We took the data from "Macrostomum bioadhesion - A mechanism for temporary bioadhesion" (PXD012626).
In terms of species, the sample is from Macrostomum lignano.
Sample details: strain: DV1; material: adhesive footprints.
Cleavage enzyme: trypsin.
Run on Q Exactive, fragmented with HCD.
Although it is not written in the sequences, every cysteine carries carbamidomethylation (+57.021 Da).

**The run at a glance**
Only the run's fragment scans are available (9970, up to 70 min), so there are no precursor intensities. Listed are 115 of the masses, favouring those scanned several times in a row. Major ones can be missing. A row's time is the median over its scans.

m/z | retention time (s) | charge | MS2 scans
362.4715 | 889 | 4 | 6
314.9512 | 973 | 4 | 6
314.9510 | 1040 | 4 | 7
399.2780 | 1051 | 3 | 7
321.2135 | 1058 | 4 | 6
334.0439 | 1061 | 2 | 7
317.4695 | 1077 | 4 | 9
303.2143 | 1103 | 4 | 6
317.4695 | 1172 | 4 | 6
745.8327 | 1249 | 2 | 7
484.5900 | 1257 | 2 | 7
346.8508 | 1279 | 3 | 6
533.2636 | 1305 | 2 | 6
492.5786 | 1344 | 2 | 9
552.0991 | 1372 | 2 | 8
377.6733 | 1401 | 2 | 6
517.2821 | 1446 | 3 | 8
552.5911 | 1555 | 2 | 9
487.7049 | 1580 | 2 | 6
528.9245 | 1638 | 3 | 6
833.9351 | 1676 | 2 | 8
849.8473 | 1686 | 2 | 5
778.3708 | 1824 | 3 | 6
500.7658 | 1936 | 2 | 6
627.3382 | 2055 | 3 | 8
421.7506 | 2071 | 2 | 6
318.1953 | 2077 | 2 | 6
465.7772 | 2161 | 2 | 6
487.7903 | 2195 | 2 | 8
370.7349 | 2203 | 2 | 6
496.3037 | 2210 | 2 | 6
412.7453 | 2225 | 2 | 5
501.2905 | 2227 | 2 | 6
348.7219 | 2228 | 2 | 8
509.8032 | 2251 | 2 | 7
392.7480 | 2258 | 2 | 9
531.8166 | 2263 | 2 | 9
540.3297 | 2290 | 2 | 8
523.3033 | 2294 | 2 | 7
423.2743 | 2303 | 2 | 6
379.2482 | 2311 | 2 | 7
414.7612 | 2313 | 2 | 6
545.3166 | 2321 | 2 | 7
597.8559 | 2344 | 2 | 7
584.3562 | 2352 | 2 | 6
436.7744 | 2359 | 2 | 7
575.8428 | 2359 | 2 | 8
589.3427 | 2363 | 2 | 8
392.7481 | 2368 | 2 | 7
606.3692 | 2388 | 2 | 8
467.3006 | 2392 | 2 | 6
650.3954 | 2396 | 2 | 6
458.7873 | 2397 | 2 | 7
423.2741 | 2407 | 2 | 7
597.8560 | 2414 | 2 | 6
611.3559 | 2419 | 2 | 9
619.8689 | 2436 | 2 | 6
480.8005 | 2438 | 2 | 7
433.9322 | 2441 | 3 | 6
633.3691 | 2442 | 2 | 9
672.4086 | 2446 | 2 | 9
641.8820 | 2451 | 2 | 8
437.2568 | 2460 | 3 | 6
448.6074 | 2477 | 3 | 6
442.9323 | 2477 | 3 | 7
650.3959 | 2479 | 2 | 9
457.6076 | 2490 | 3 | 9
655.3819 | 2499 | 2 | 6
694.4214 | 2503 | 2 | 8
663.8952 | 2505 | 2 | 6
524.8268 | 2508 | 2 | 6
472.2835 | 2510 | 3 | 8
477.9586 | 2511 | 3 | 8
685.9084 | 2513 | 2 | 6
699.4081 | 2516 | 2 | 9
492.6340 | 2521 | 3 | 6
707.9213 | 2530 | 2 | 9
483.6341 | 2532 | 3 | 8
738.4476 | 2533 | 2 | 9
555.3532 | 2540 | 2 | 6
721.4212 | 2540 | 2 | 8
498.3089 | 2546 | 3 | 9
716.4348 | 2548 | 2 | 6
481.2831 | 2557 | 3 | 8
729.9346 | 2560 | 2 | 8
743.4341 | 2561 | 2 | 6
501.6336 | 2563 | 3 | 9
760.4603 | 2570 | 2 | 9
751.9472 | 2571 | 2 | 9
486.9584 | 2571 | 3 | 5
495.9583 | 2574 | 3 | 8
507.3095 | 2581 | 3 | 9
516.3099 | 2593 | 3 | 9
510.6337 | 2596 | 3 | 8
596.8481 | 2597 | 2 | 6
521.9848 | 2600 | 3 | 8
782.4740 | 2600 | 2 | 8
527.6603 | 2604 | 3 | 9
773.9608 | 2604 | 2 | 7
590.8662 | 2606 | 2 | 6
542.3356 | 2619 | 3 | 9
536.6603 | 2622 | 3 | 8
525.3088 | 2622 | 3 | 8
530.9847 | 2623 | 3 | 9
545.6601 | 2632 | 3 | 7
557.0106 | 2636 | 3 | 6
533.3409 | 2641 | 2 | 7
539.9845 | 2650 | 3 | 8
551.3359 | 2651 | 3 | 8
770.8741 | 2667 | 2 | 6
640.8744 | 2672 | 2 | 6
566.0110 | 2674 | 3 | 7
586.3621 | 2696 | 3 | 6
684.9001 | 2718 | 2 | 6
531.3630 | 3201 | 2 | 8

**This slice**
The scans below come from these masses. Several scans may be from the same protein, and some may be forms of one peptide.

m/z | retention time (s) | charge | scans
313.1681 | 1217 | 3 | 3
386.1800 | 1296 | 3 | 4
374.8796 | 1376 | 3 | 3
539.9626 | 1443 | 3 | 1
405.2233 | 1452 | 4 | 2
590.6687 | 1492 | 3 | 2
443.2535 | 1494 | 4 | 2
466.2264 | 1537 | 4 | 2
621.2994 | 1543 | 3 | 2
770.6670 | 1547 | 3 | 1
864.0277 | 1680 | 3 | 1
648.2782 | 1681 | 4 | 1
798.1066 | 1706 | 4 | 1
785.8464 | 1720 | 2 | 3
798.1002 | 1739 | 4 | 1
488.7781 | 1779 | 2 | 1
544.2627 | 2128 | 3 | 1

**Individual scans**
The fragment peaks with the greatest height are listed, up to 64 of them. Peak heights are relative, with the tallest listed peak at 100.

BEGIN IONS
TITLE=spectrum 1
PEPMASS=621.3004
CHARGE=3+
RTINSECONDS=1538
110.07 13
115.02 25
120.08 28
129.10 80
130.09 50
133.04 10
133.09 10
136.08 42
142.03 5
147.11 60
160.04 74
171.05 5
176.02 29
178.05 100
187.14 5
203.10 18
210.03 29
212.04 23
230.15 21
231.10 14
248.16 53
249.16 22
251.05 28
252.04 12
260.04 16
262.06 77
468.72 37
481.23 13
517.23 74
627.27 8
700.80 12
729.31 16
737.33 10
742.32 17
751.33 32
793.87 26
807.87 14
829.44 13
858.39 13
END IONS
ID: TEASRCGRN[Deamidated]GYFTITK - 0.90
Protein: VWFA domain-containing protein (BOX15_Mlig022224g1, A0A267GJ37)
Fragment ions:
147.11: y1
248.16: y2
829.44: y7
231.10: b2
517.23: b9^2
627.27: b11^2
700.80: b12^2
751.33: b13^2
807.87: b14^2
858.39: b15^2
129.10: y1-18
130.09: y1-17
230.15: y2-18
742.32: b13-18^2
203.10: a2
120.08: imm. F
133.04: imm. C(cam)
136.08: imm. Y

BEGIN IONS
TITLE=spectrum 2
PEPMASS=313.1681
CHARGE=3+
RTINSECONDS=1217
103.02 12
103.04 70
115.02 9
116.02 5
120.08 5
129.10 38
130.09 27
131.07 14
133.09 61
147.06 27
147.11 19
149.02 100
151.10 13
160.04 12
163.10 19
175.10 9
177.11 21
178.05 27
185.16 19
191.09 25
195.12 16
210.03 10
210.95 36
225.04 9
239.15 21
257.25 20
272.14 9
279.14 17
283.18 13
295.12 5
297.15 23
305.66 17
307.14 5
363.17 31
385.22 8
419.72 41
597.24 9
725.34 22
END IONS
ID: VIDRFCK - 0.95
Protein: VWFA domain-containing protein (BOX15_Mlig022224g1, A0A267GJ37)
Fragment ions:
147.11: y1
307.14: y2
305.66: y4^2
725.34: y5
363.17: y5^2
419.72: y6^2
129.10: y1-18
130.09: y1-17
185.16: a2
385.22: int. IDR
120.08: imm. F

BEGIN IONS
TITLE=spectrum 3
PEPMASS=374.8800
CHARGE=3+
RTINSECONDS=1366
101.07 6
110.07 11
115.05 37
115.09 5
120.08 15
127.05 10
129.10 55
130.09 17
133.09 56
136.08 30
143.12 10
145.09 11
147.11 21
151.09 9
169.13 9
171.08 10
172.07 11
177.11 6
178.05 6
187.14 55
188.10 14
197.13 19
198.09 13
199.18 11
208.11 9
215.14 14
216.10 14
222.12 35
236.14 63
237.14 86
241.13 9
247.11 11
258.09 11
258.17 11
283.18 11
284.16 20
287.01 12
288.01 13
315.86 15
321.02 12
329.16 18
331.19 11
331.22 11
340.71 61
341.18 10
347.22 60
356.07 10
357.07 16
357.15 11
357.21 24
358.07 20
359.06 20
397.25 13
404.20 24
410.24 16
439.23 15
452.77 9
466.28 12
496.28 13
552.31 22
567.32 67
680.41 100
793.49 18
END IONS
ID: GGNTIITRYK - 0.98
Protein: VWFA domain-containing protein (BOX15_Mlig022224g1, A0A267GJ37)
Fragment ions:
147.11: y1
466.28: y3
567.32: y4
284.16: y4^2
680.41: y5
340.71: y5^2
793.49: y6
397.25: y6^2
115.05: b2
129.10: y1-18
130.09: y1-17
496.28: y8-17^2
136.08: imm. Y

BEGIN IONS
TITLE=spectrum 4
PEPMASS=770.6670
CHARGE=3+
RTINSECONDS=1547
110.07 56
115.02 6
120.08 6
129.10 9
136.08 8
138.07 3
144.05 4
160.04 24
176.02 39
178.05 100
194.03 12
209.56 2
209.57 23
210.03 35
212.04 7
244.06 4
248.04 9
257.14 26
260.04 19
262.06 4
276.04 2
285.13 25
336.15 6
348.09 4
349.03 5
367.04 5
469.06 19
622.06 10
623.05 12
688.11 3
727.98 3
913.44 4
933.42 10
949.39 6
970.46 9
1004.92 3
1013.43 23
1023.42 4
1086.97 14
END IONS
ID: HFCGLTCNWRNCPCRSGK - 0.60
Protein: VWFA domain-containing protein (BOX15_Mlig022224g1, A0A267GJ37), if the peptide is right
Fragment ions:
933.42: y15^2
1013.43: y16^2
1086.97: y17^2
285.13: b2
129.10: y1-18
1004.92: y16-17^2
257.14: a2
110.07: imm. H
120.08: imm. F

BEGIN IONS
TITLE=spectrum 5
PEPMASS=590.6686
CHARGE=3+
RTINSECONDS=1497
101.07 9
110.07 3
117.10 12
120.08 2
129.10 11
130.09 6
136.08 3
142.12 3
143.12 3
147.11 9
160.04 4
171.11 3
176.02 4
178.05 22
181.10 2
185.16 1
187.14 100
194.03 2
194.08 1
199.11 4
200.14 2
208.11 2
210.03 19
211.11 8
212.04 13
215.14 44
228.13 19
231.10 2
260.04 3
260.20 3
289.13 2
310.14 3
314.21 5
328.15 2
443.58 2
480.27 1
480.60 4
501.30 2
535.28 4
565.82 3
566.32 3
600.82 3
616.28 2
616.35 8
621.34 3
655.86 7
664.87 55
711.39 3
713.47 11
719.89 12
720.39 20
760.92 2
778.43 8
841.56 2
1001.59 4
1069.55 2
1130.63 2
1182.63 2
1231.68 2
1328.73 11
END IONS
ID: TIVQPTECKPRSLIK - 0.99
Protein: VWFA domain-containing protein (BOX15_Mlig022224g1, A0A267GJ37)
Fragment ions:
147.11: y1
260.20: y2
187.14: y3^2
713.47: y6
841.56: y7
1001.59: y8
501.30: y8^2
1130.63: y9
565.82: y9^2
1231.68: y10
616.35: y10^2
1328.73: y11
664.87: y11^2
778.43: y13^2
215.14: b2
314.21: b3
129.10: y1-18
130.09: y1-17
655.86: y11-18^2
719.89: y12-18^2
720.39: y12-17^2
171.11: int. PT-28
181.10: int. PT-18
199.11: int. PT
200.14: int. VQ-28
228.13: int. VQ
231.10: int. TE
289.13: int. CK
310.14: int. PTE-18
328.15: int. PTE
616.28: int. PTECK
101.07: imm. Q
566.32: y9^2 isotope

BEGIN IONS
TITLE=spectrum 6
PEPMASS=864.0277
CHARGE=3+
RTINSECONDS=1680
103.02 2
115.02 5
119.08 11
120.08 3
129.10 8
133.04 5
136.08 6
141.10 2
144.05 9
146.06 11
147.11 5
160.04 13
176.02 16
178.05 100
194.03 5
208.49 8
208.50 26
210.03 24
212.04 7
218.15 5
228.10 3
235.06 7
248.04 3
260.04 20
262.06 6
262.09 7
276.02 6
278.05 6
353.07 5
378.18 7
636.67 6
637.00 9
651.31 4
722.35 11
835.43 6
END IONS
ID: TCGFCHEKPACEDYIASSVCAK - 0.90
Protein: VWFA domain-containing protein (BOX15_Mlig022224g1, A0A267GJ37)
Fragment ions:
147.11: y1
218.15: y2
378.18: y3
651.31: y6
722.35: y7
835.43: y8
262.09: b2
129.10: y1-18
120.08: imm. F
133.04: imm. C(cam)
136.08: imm. Y

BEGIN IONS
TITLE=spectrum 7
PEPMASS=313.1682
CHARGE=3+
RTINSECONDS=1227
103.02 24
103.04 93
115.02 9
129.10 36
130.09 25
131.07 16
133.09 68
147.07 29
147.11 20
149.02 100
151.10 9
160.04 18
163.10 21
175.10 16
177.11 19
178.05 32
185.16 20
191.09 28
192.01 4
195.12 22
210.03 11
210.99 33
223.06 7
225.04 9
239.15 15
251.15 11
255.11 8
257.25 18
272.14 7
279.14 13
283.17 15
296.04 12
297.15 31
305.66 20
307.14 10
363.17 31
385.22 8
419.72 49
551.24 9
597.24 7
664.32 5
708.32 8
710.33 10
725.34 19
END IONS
The same precursor as scan 2 and at about the same time. Shared peaks include scan 2's y1, y2, y4^2, y5, y5^2 and y6^2.
ID: VIDRFCK - 0.95
Protein: VWFA domain-containing protein (BOX15_Mlig022224g1, A0A267GJ37)
Fragment ions:
147.11: y1
307.14: y2
305.66: y4^2
725.34: y5
363.17: y5^2
419.72: y6^2
129.10: y1-18
130.09: y1-17
708.32: y5-17
185.16: a2
385.22: int. IDR

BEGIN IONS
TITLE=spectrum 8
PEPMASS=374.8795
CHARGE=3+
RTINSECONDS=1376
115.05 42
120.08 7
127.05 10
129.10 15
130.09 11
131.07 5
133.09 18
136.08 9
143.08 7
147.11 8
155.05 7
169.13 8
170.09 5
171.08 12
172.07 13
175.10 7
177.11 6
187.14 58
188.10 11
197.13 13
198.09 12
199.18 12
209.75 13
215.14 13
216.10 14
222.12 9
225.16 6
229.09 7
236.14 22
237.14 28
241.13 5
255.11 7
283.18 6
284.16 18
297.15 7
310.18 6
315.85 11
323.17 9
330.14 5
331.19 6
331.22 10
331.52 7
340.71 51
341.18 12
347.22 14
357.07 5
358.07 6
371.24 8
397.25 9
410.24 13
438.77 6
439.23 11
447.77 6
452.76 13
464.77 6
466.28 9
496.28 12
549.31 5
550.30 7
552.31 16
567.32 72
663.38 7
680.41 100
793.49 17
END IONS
The same precursor as scan 3 and at about the same time. Shared peaks include that scan's y1, y3, y4, y4^2, y5, y5^2, y6 and y6^2.
ID: GGNTIITRYK - 0.99
Protein: VWFA domain-containing protein (BOX15_Mlig022224g1, A0A267GJ37)
Fragment ions:
147.11: y1
310.18: y2
466.28: y3
567.32: y4
284.16: y4^2
680.41: y5
340.71: y5^2
793.49: y6
397.25: y6^2
447.77: y7^2
115.05: b2
229.09: b3
330.14: b4
129.10: y1-18
130.09: y1-17
549.31: y4-18
550.30: y4-17
663.38: y5-17
438.77: y7-18^2
496.28: y8-17^2
172.07: int. GN
187.14: int. TI-28
188.10: int. NT-28
197.13: int. TI-18
198.09: int. NT-18
215.14: int. TI
216.10: int. NT
371.24: int. ITR
136.08: imm. Y

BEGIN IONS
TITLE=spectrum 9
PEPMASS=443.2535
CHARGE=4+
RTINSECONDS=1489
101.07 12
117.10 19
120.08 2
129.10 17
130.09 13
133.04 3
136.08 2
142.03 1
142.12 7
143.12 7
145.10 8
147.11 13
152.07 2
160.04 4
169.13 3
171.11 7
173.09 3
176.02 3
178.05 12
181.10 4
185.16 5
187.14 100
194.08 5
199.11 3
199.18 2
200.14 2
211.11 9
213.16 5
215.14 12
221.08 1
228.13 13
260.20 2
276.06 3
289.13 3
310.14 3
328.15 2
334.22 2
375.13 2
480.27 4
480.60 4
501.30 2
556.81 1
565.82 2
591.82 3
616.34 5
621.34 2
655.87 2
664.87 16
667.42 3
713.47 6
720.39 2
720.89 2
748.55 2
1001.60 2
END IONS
Same neutral mass as scan 5, at another charge and at about the same time. Recurring here: that scan's y2, y3^2, y6, y8, y8^2, y9^2, y10^2 and y11^2.
ID: TIVQPTECKPRSLIK - 0.99
Protein: VWFA domain-containing protein (BOX15_Mlig022224g1, A0A267GJ37)
Fragment ions:
147.11: y1
260.20: y2
187.14: y3^2
713.47: y6
1001.60: y8
501.30: y8^2
565.82: y9^2
616.34: y10^2
664.87: y11^2
215.14: b2
129.10: y1-18
130.09: y1-17
556.81: y9-18^2
655.87: y11-18^2
720.39: y12-17^2
171.11: int. PT-28
181.10: int. PT-18
185.16: int. IV-28
199.11: int. PT
200.14: int. VQ-28
213.16: int. IV
228.13: int. VQ
289.13: int. CK
310.14: int. PTE-18
328.15: int. PTE
101.07: imm. Q
133.04: imm. C(cam)
720.89: y12-17^2 isotope

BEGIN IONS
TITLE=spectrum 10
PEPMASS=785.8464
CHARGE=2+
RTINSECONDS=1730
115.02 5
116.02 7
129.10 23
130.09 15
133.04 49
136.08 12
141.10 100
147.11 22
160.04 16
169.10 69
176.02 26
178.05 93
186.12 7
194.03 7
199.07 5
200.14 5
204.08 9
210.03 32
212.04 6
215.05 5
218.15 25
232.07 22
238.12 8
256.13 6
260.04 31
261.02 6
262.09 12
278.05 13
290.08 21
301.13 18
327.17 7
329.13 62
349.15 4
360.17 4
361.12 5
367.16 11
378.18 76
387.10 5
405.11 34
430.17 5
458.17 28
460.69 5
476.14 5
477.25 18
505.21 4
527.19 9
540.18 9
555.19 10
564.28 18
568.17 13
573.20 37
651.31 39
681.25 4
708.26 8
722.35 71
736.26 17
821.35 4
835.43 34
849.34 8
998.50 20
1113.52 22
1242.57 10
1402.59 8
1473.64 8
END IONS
Relative to scan 6, this peptide measures about 1019.38 Da lighter. Shared peaks include that scan's y1, y2, y3, y6, y7 and y8.
ID: PACEDYIASSVCAK - 0.99
Protein: VWFA domain-containing protein (BOX15_Mlig022224g1, A0A267GJ37)
Fragment ions:
147.11: y1
218.15: y2
378.18: y3
477.25: y4
564.28: y5
651.31: y6
722.35: y7
835.43: y8
998.50: y9
1113.52: y10
1242.57: y11
1402.59: y12
1473.64: y13
169.10: b2
329.13: b3
458.17: b4
573.20: b5
736.26: b6
849.34: b7
129.10: y1-18
130.09: y1-17
200.14: y2-18
360.17: y3-18
555.19: b5-18
141.10: a2
301.13: a3
430.17: a4
708.26: a6
821.35: a7
204.08: int. AC-28
232.07: int. AC
262.09: int. CE-28
290.08: int. CE
361.12: int. ACE
387.10: int. CED-18
405.11: int. CED
476.14: int. ACED
568.17: int. CEDY
133.04: imm. C(cam)
136.08: imm. Y

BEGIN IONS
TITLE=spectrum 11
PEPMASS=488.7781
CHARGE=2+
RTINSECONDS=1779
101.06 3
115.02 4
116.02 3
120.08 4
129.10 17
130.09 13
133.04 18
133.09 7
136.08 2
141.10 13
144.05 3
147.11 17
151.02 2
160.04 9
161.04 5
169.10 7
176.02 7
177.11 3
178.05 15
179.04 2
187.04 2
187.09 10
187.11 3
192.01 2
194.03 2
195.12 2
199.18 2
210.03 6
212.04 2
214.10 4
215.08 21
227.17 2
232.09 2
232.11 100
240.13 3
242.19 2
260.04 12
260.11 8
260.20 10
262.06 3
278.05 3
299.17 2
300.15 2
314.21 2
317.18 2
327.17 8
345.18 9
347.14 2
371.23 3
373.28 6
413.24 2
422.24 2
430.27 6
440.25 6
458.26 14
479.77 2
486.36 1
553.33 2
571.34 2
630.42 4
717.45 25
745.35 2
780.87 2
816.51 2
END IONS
ID: CVSGSLLIK - 0.99
Protein: VWFA domain-containing protein (BOX15_Mlig022224g1, A0A267GJ37)
Fragment ions:
147.11: y1
260.20: y2
373.28: y3
486.36: y4
630.42: y6
717.45: y7
816.51: y8
260.11: b2
347.14: b3
129.10: y1-18
130.09: y1-17
242.19: y2-18
133.04: a1
232.11: a2
479.77: p-18^2
169.10: int. VS-18
187.11: int. VS
199.18: int. LL-28
227.17: int. LL
232.09: int. SGS
314.21: int. SLL
345.18: int. SGSL
371.23: int. GSLL

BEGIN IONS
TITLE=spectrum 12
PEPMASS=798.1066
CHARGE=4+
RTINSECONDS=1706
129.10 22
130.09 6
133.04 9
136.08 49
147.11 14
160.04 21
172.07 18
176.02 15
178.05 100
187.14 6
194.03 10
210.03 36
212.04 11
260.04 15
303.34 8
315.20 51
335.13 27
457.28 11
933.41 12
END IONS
ID: NGYVLDGQRCVRMGECSCLSCNDAAPAK picked at isotope +1 - 0.60
Protein: VWFA domain-containing protein (BOX15_Mlig022224g1, A0A267GJ37), if the peptide is right
Fragment ions:
147.11: y1
315.20: y3
457.28: y5
933.41: y9
172.07: b2
335.13: b3
129.10: y1-18
130.09: y1-17
133.04: imm. C(cam)
136.08: imm. Y

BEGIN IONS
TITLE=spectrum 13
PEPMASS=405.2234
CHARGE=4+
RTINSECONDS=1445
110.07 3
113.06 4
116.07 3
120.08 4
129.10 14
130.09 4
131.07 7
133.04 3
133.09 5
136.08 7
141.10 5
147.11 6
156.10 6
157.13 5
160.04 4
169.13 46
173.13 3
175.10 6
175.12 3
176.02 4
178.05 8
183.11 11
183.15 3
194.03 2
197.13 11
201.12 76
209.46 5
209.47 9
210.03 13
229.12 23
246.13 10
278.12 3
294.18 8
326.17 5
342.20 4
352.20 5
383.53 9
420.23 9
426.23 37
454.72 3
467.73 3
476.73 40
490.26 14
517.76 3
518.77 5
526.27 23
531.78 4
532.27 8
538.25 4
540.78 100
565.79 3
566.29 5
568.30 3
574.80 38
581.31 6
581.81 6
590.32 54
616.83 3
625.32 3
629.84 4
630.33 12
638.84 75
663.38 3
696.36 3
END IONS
ID: IDIPVTCRATSTRK - 0.99
Protein: VWFA domain-containing protein (BOX15_Mlig022224g1, A0A267GJ37)
Fragment ions:
147.11: y1
663.38: y6
490.26: y8^2
540.78: y9^2
590.32: y10^2
638.84: y11^2
426.23: y11^3
229.12: b2
342.20: b3
129.10: y1-18
130.09: y1-17
531.78: y9-18^2
532.27: y9-17^2
581.31: y10-18^2
581.81: y10-17^2
629.84: y11-18^2
630.33: y11-17^2
201.12: a2
169.13: int. PV-28
197.13: int. PV
326.17: int. DIP
133.04: imm. C(cam)

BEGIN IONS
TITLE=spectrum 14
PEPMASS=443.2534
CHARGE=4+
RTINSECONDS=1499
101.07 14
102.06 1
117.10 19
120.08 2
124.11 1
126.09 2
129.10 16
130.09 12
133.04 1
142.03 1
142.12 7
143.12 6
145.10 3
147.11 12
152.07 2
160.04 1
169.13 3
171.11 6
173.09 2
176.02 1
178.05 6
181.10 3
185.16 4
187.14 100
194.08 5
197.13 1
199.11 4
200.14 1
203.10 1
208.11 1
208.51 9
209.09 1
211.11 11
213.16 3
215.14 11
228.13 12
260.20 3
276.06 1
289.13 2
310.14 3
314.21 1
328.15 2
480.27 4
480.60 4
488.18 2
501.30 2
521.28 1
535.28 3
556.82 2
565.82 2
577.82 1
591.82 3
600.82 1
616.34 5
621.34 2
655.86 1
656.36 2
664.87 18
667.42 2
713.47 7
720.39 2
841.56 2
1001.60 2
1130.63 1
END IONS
The same precursor as scan 9 and at about the same time. The peaks in common include scan 9's y2, y3^2, y6, y8, y8^2, y9^2, y10^2 and y11^2.
ID: TIVQPTECKPRSLIK - 0.99
Protein: VWFA domain-containing protein (BOX15_Mlig022224g1, A0A267GJ37)
Fragment ions:
147.11: y1
260.20: y2
187.14: y3^2
713.47: y6
841.56: y7
1001.60: y8
501.30: y8^2
1130.63: y9
565.82: y9^2
616.34: y10^2
664.87: y11^2
215.14: b2
314.21: b3
129.10: y1-18
130.09: y1-17
556.82: y9-18^2
655.86: y11-18^2
656.36: y11-17^2
720.39: y12-17^2
197.13: b2-18
171.11: int. PT-28
181.10: int. PT-18
185.16: int. IV-28
199.11: int. PT
200.14: int. VQ-28
213.16: int. IV
228.13: int. VQ
289.13: int. CK
310.14: int. PTE-18
328.15: int. PTE
488.18: int. PTEC
101.07: imm. Q
102.06: imm. E
133.04: imm. C(cam)

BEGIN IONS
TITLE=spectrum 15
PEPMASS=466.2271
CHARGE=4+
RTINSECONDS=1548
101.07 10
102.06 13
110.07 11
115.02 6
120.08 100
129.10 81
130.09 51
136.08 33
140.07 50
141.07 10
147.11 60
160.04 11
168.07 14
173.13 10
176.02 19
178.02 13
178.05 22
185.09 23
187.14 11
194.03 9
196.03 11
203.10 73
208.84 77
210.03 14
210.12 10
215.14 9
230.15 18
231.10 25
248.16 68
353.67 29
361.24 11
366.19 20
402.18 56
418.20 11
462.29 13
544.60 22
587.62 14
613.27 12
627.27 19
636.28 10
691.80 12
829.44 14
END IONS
The same neutral mass as scan 1, in a different charge state and at about the same time. Recurring here: that scan's b2, b11^2, y1, y2 and y7.
ID: TEASRCGRN[Deamidated]GYFTITK - 0.90
Protein: VWFA domain-containing protein (BOX15_Mlig022224g1, A0A267GJ37)
Fragment ions:
147.11: y1
248.16: y2
361.24: y3
462.29: y4
829.44: y7
544.60: y14^3
587.62: y15^3
231.10: b2
627.27: b11^2
129.10: y1-18
130.09: y1-17
230.15: y2-18
691.80: b12-18^2
203.10: a2
187.14: int. TI-28
215.14: int. TI
102.06: imm. E
120.08: imm. F
136.08: imm. Y

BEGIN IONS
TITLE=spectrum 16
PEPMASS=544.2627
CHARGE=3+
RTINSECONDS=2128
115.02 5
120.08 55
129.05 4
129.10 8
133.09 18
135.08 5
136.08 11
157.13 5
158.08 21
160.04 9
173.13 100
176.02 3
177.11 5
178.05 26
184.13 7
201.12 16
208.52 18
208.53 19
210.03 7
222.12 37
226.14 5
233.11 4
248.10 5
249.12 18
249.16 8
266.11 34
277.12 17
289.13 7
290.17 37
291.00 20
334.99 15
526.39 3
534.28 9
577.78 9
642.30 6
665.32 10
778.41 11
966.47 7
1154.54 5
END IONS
ID: SLFETSGMLMACRK - 0.99
Protein: VWFA domain-containing protein (BOX15_Mlig022224g1, A0A267GJ37)
Fragment ions:
534.28: y4
778.41: y6
1154.54: y10
577.78: y10^2
642.30: y11^2
201.12: b2
665.32: b6
966.47: b9
129.10: y1-18
173.13: a2
120.08: imm. F

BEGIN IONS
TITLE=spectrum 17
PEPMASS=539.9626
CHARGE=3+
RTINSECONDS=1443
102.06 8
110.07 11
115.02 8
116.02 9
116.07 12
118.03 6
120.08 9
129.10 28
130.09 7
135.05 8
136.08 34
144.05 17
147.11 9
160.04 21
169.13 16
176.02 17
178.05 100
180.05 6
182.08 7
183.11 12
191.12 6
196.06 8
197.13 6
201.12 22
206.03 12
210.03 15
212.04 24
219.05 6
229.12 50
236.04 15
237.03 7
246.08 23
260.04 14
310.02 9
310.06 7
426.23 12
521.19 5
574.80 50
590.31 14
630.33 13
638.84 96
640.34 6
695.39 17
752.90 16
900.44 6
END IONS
The same neutral mass as scan 13, in a different charge state and at about the same time. The peaks in common include scan 13's b2, y1, y10^2, y11^2 and y11^3.
ID: IDIPVTCRATSTRK - 0.90
Protein: VWFA domain-containing protein (BOX15_Mlig022224g1, A0A267GJ37)
Fragment ions:
147.11: y1
590.31: y10^2
638.84: y11^2
426.23: y11^3
695.39: y12^2
752.90: y13^2
229.12: b2
129.10: y1-18
130.09: y1-17
630.33: y11-17^2
201.12: a2

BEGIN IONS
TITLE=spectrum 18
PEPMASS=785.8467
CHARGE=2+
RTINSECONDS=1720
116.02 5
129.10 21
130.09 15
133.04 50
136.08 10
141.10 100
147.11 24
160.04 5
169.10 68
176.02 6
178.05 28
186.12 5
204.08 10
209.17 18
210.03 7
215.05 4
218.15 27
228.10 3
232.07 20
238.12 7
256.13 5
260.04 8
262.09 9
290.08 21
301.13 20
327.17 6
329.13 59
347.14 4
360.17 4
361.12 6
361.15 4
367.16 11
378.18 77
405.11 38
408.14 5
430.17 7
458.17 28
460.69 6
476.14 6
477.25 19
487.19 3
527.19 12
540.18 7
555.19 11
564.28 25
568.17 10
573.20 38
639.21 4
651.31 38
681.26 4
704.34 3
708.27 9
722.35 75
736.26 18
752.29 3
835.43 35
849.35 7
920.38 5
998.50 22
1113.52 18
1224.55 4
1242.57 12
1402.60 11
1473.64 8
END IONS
Same precursor as scan 10 and at about the same time. The peaks in common include that scan's y6, y7, y8, y9, y10, y11, y12 and y13.
ID: PACEDYIASSVCAK - 0.99
Protein: VWFA domain-containing protein (BOX15_Mlig022224g1, A0A267GJ37)
Fragment ions:
147.11: y1
218.15: y2
378.18: y3
477.25: y4
564.28: y5
651.31: y6
722.35: y7
835.43: y8
998.50: y9
1113.52: y10
1242.57: y11
1402.60: y12
1473.64: y13
169.10: b2
329.13: b3
458.17: b4
573.20: b5
736.26: b6
849.35: b7
920.38: b8
129.10: y1-18
130.09: y1-17
360.17: y3-18
361.15: y3-17
704.34: y7-18
1224.55: y11-18
555.19: b5-18
141.10: a2
301.13: a3
430.17: a4
708.27: a6
204.08: int. AC-28
232.07: int. AC
262.09: int. CE-28
290.08: int. CE
347.14: int. SVC
361.12: int. ACE
405.11: int. CED
408.14: int. EDY
476.14: int. ACED
568.17: int. CEDY
133.04: imm. C(cam)
136.08: imm. Y

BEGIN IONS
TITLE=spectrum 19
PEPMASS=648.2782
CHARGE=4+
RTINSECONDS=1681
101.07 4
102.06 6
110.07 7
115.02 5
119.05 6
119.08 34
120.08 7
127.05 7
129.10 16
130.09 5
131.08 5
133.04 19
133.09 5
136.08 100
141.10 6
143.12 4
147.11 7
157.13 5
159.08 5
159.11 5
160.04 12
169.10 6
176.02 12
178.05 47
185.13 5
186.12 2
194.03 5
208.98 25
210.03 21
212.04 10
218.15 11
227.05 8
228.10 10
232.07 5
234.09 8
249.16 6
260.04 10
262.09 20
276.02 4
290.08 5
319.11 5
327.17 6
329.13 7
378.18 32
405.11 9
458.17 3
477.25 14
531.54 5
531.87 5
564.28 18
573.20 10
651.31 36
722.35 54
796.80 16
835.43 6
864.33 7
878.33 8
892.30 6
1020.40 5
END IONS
Same neutral mass as scan 6, in a different charge state and at about the same time. Recurring here: that scan's b2, y1, y2, y3, y6, y7 and y8.
ID: TCGFCHEKPACEDYIASSVCAK - 0.99
Protein: VWFA domain-containing protein (BOX15_Mlig022224g1, A0A267GJ37)
Fragment ions:
147.11: y1
218.15: y2
378.18: y3
477.25: y4
564.28: y5
651.31: y6
722.35: y7
835.43: y8
262.09: b2
319.11: b3
892.30: b7
1020.40: b8
796.80: b13^2
531.54: b13^3
878.33: b14^2
129.10: y1-18
130.09: y1-17
234.09: a2
131.08: int. AS-28
141.10: int. PA-28
157.13: int. IA-28
159.08: int. AS
169.10: int. PA
185.13: int. IA
232.07: int. AC
290.08: int. CE
329.13: int. PAC
405.11: int. CED
458.17: int. PACE
573.20: int. PACED
102.06: imm. E
110.07: imm. H
120.08: imm. F
133.04: imm. C(cam)
136.08: imm. Y
531.87: b13^3 isotope

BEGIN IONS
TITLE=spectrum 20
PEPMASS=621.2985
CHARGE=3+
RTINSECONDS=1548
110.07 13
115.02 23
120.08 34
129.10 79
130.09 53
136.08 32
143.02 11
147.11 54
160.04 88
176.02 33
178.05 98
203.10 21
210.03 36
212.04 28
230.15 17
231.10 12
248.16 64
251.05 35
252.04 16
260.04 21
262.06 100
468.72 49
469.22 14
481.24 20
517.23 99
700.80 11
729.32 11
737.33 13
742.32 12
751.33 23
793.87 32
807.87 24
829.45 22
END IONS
The same neutral mass as scan 15, in a different charge state and at about the same time. The peaks in common include that scan's b2, y1, y2 and y7.
ID: TEASRCGRN[Deamidated]GYFTITK - 0.90
Protein: VWFA domain-containing protein (BOX15_Mlig022224g1, A0A267GJ37)
Fragment ions:
147.11: y1
248.16: y2
829.45: y7
231.10: b2
517.23: b9^2
700.80: b12^2
751.33: b13^2
807.87: b14^2
129.10: y1-18
130.09: y1-17
230.15: y2-18
742.32: b13-18^2
203.10: a2
120.08: imm. F
136.08: imm. Y

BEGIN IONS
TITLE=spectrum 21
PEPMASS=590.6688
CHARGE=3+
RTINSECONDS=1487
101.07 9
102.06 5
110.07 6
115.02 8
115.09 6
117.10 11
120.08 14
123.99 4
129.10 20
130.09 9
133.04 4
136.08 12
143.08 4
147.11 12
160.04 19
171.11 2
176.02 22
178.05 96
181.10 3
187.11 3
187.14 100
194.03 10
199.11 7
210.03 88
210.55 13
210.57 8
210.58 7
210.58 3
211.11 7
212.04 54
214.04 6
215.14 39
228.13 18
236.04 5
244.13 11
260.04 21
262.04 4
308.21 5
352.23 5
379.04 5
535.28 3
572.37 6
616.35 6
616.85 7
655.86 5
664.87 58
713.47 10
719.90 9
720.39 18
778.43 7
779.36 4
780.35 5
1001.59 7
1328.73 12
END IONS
Same neutral mass as scan 14, at another charge and at about the same time. Recurring here: that scan's b2, y1, y3^2, y6, y8, y10^2 and y11^2.
ID: TIVQPTECKPRSLIK - 0.99
Protein: VWFA domain-containing protein (BOX15_Mlig022224g1, A0A267GJ37)
Fragment ions:
147.11: y1
187.14: y3^2
713.47: y6
1001.59: y8
616.35: y10^2
1328.73: y11
664.87: y11^2
778.43: y13^2
215.14: b2
129.10: y1-18
130.09: y1-17
719.90: y12-18^2
720.39: y12-17^2
101.07: imm. Q
102.06: imm. E
133.04: imm. C(cam)
616.85: y10^2 isotope

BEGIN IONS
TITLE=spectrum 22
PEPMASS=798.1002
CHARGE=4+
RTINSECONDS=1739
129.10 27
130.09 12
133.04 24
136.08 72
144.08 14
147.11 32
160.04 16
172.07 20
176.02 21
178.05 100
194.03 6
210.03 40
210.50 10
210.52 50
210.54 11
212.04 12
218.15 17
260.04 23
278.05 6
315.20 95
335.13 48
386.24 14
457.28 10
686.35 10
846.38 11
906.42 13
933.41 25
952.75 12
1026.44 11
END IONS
ID: NGYVLDGQRCVRMGECSCLSCNDAAPAK picked at isotope +1 - 0.90
Protein: VWFA domain-containing protein (BOX15_Mlig022224g1, A0A267GJ37)
Fragment ions:
147.11: y1
218.15: y2
315.20: y3
386.24: y4
457.28: y5
686.35: y7
846.38: y8
933.41: y9
172.07: b2
335.13: b3
129.10: y1-18
130.09: y1-17
144.08: a2
133.04: imm. C(cam)
136.08: imm. Y

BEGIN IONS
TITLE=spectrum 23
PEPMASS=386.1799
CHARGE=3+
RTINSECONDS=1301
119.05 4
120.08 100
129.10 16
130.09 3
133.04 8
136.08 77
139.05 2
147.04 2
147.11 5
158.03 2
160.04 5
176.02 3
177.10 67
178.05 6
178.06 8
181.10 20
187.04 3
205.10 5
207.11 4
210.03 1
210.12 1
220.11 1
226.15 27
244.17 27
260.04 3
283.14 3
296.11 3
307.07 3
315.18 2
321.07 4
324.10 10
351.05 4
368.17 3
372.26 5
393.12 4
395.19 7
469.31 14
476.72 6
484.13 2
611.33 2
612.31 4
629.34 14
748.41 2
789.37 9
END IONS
ID: GFYCCPKPK - 0.99
Protein: VWFA domain-containing protein (BOX15_Mlig022224g1, A0A267GJ37)
Fragment ions:
147.11: y1
244.17: y2
372.26: y3
469.31: y4
629.34: y5
315.18: y5^2
789.37: y6
395.19: y6^2
476.72: y7^2
205.10: b2
129.10: y1-18
130.09: y1-17
226.15: y2-18
612.31: y5-17
177.10: a2
296.11: int. YC-28
321.07: int. CC
324.10: int. YC
484.13: int. YCC
120.08: imm. F
133.04: imm. C(cam)
136.08: imm. Y

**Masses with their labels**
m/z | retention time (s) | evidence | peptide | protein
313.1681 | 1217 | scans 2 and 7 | VIDRFCK | VWFA domain-containing protein (A0A267GJ37)
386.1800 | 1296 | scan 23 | GFYCCPKPK | VWFA domain-containing protein (A0A267GJ37)
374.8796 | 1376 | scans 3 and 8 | GGNTIITRYK | VWFA domain-containing protein (A0A267GJ37)
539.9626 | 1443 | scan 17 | IDIPVTCRATSTRK | VWFA domain-containing protein (A0A267GJ37)
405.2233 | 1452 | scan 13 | IDIPVTCRATSTRK | VWFA domain-containing protein (A0A267GJ37)
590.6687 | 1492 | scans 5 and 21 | TIVQPTECKPRSLIK | VWFA domain-containing protein (A0A267GJ37)
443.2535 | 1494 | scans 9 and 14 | TIVQPTECKPRSLIK | VWFA domain-containing protein (A0A267GJ37)
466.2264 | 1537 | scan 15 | TEASRCGRN[Deamidated]GYFTITK | VWFA domain-containing protein (A0A267GJ37)
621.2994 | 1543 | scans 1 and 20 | TEASRCGRN[Deamidated]GYFTITK | VWFA domain-containing protein (A0A267GJ37)
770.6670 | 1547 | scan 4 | HFCGLTCNWRNCPCRSGK (uncertain) | VWFA domain-containing protein (A0A267GJ37), if the peptide is right
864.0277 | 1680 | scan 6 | TCGFCHEKPACEDYIASSVCAK | VWFA domain-containing protein (A0A267GJ37)
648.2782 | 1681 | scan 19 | TCGFCHEKPACEDYIASSVCAK | VWFA domain-containing protein (A0A267GJ37)
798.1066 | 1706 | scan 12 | NGYVLDGQRCVRMGECSCLSCNDAAPAK picked at isotope +1 (uncertain) | VWFA domain-containing protein (A0A267GJ37), if the peptide is right
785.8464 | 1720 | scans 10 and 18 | PACEDYIASSVCAK | VWFA domain-containing protein (A0A267GJ37)
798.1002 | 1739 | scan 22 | NGYVLDGQRCVRMGECSCLSCNDAAPAK picked at isotope +1 | VWFA domain-containing protein (A0A267GJ37)
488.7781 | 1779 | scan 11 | CVSGSLLIK | VWFA domain-containing protein (A0A267GJ37)
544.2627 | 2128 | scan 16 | SLFETSGMLMACRK | VWFA domain-containing protein (A0A267GJ37)

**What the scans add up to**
- Scans 1, 2, 3, 5, 6, 7, 8, 9, 10, 11, 13, 14, 15, 16, 17, 18, 19, 20, 21, 22 and 23: 11 peptides of VWFA domain-containing protein (BOX15_Mlig022224g1, A0A267GJ37). These scans cover residues 1065-1092, 1105-1140, 1268-1284, 1344-1358, 1442-1450, 1533-1546, 1659-1667 and 1705-1720 of its 4112 residues. Scans 4 and 12 may belong here too.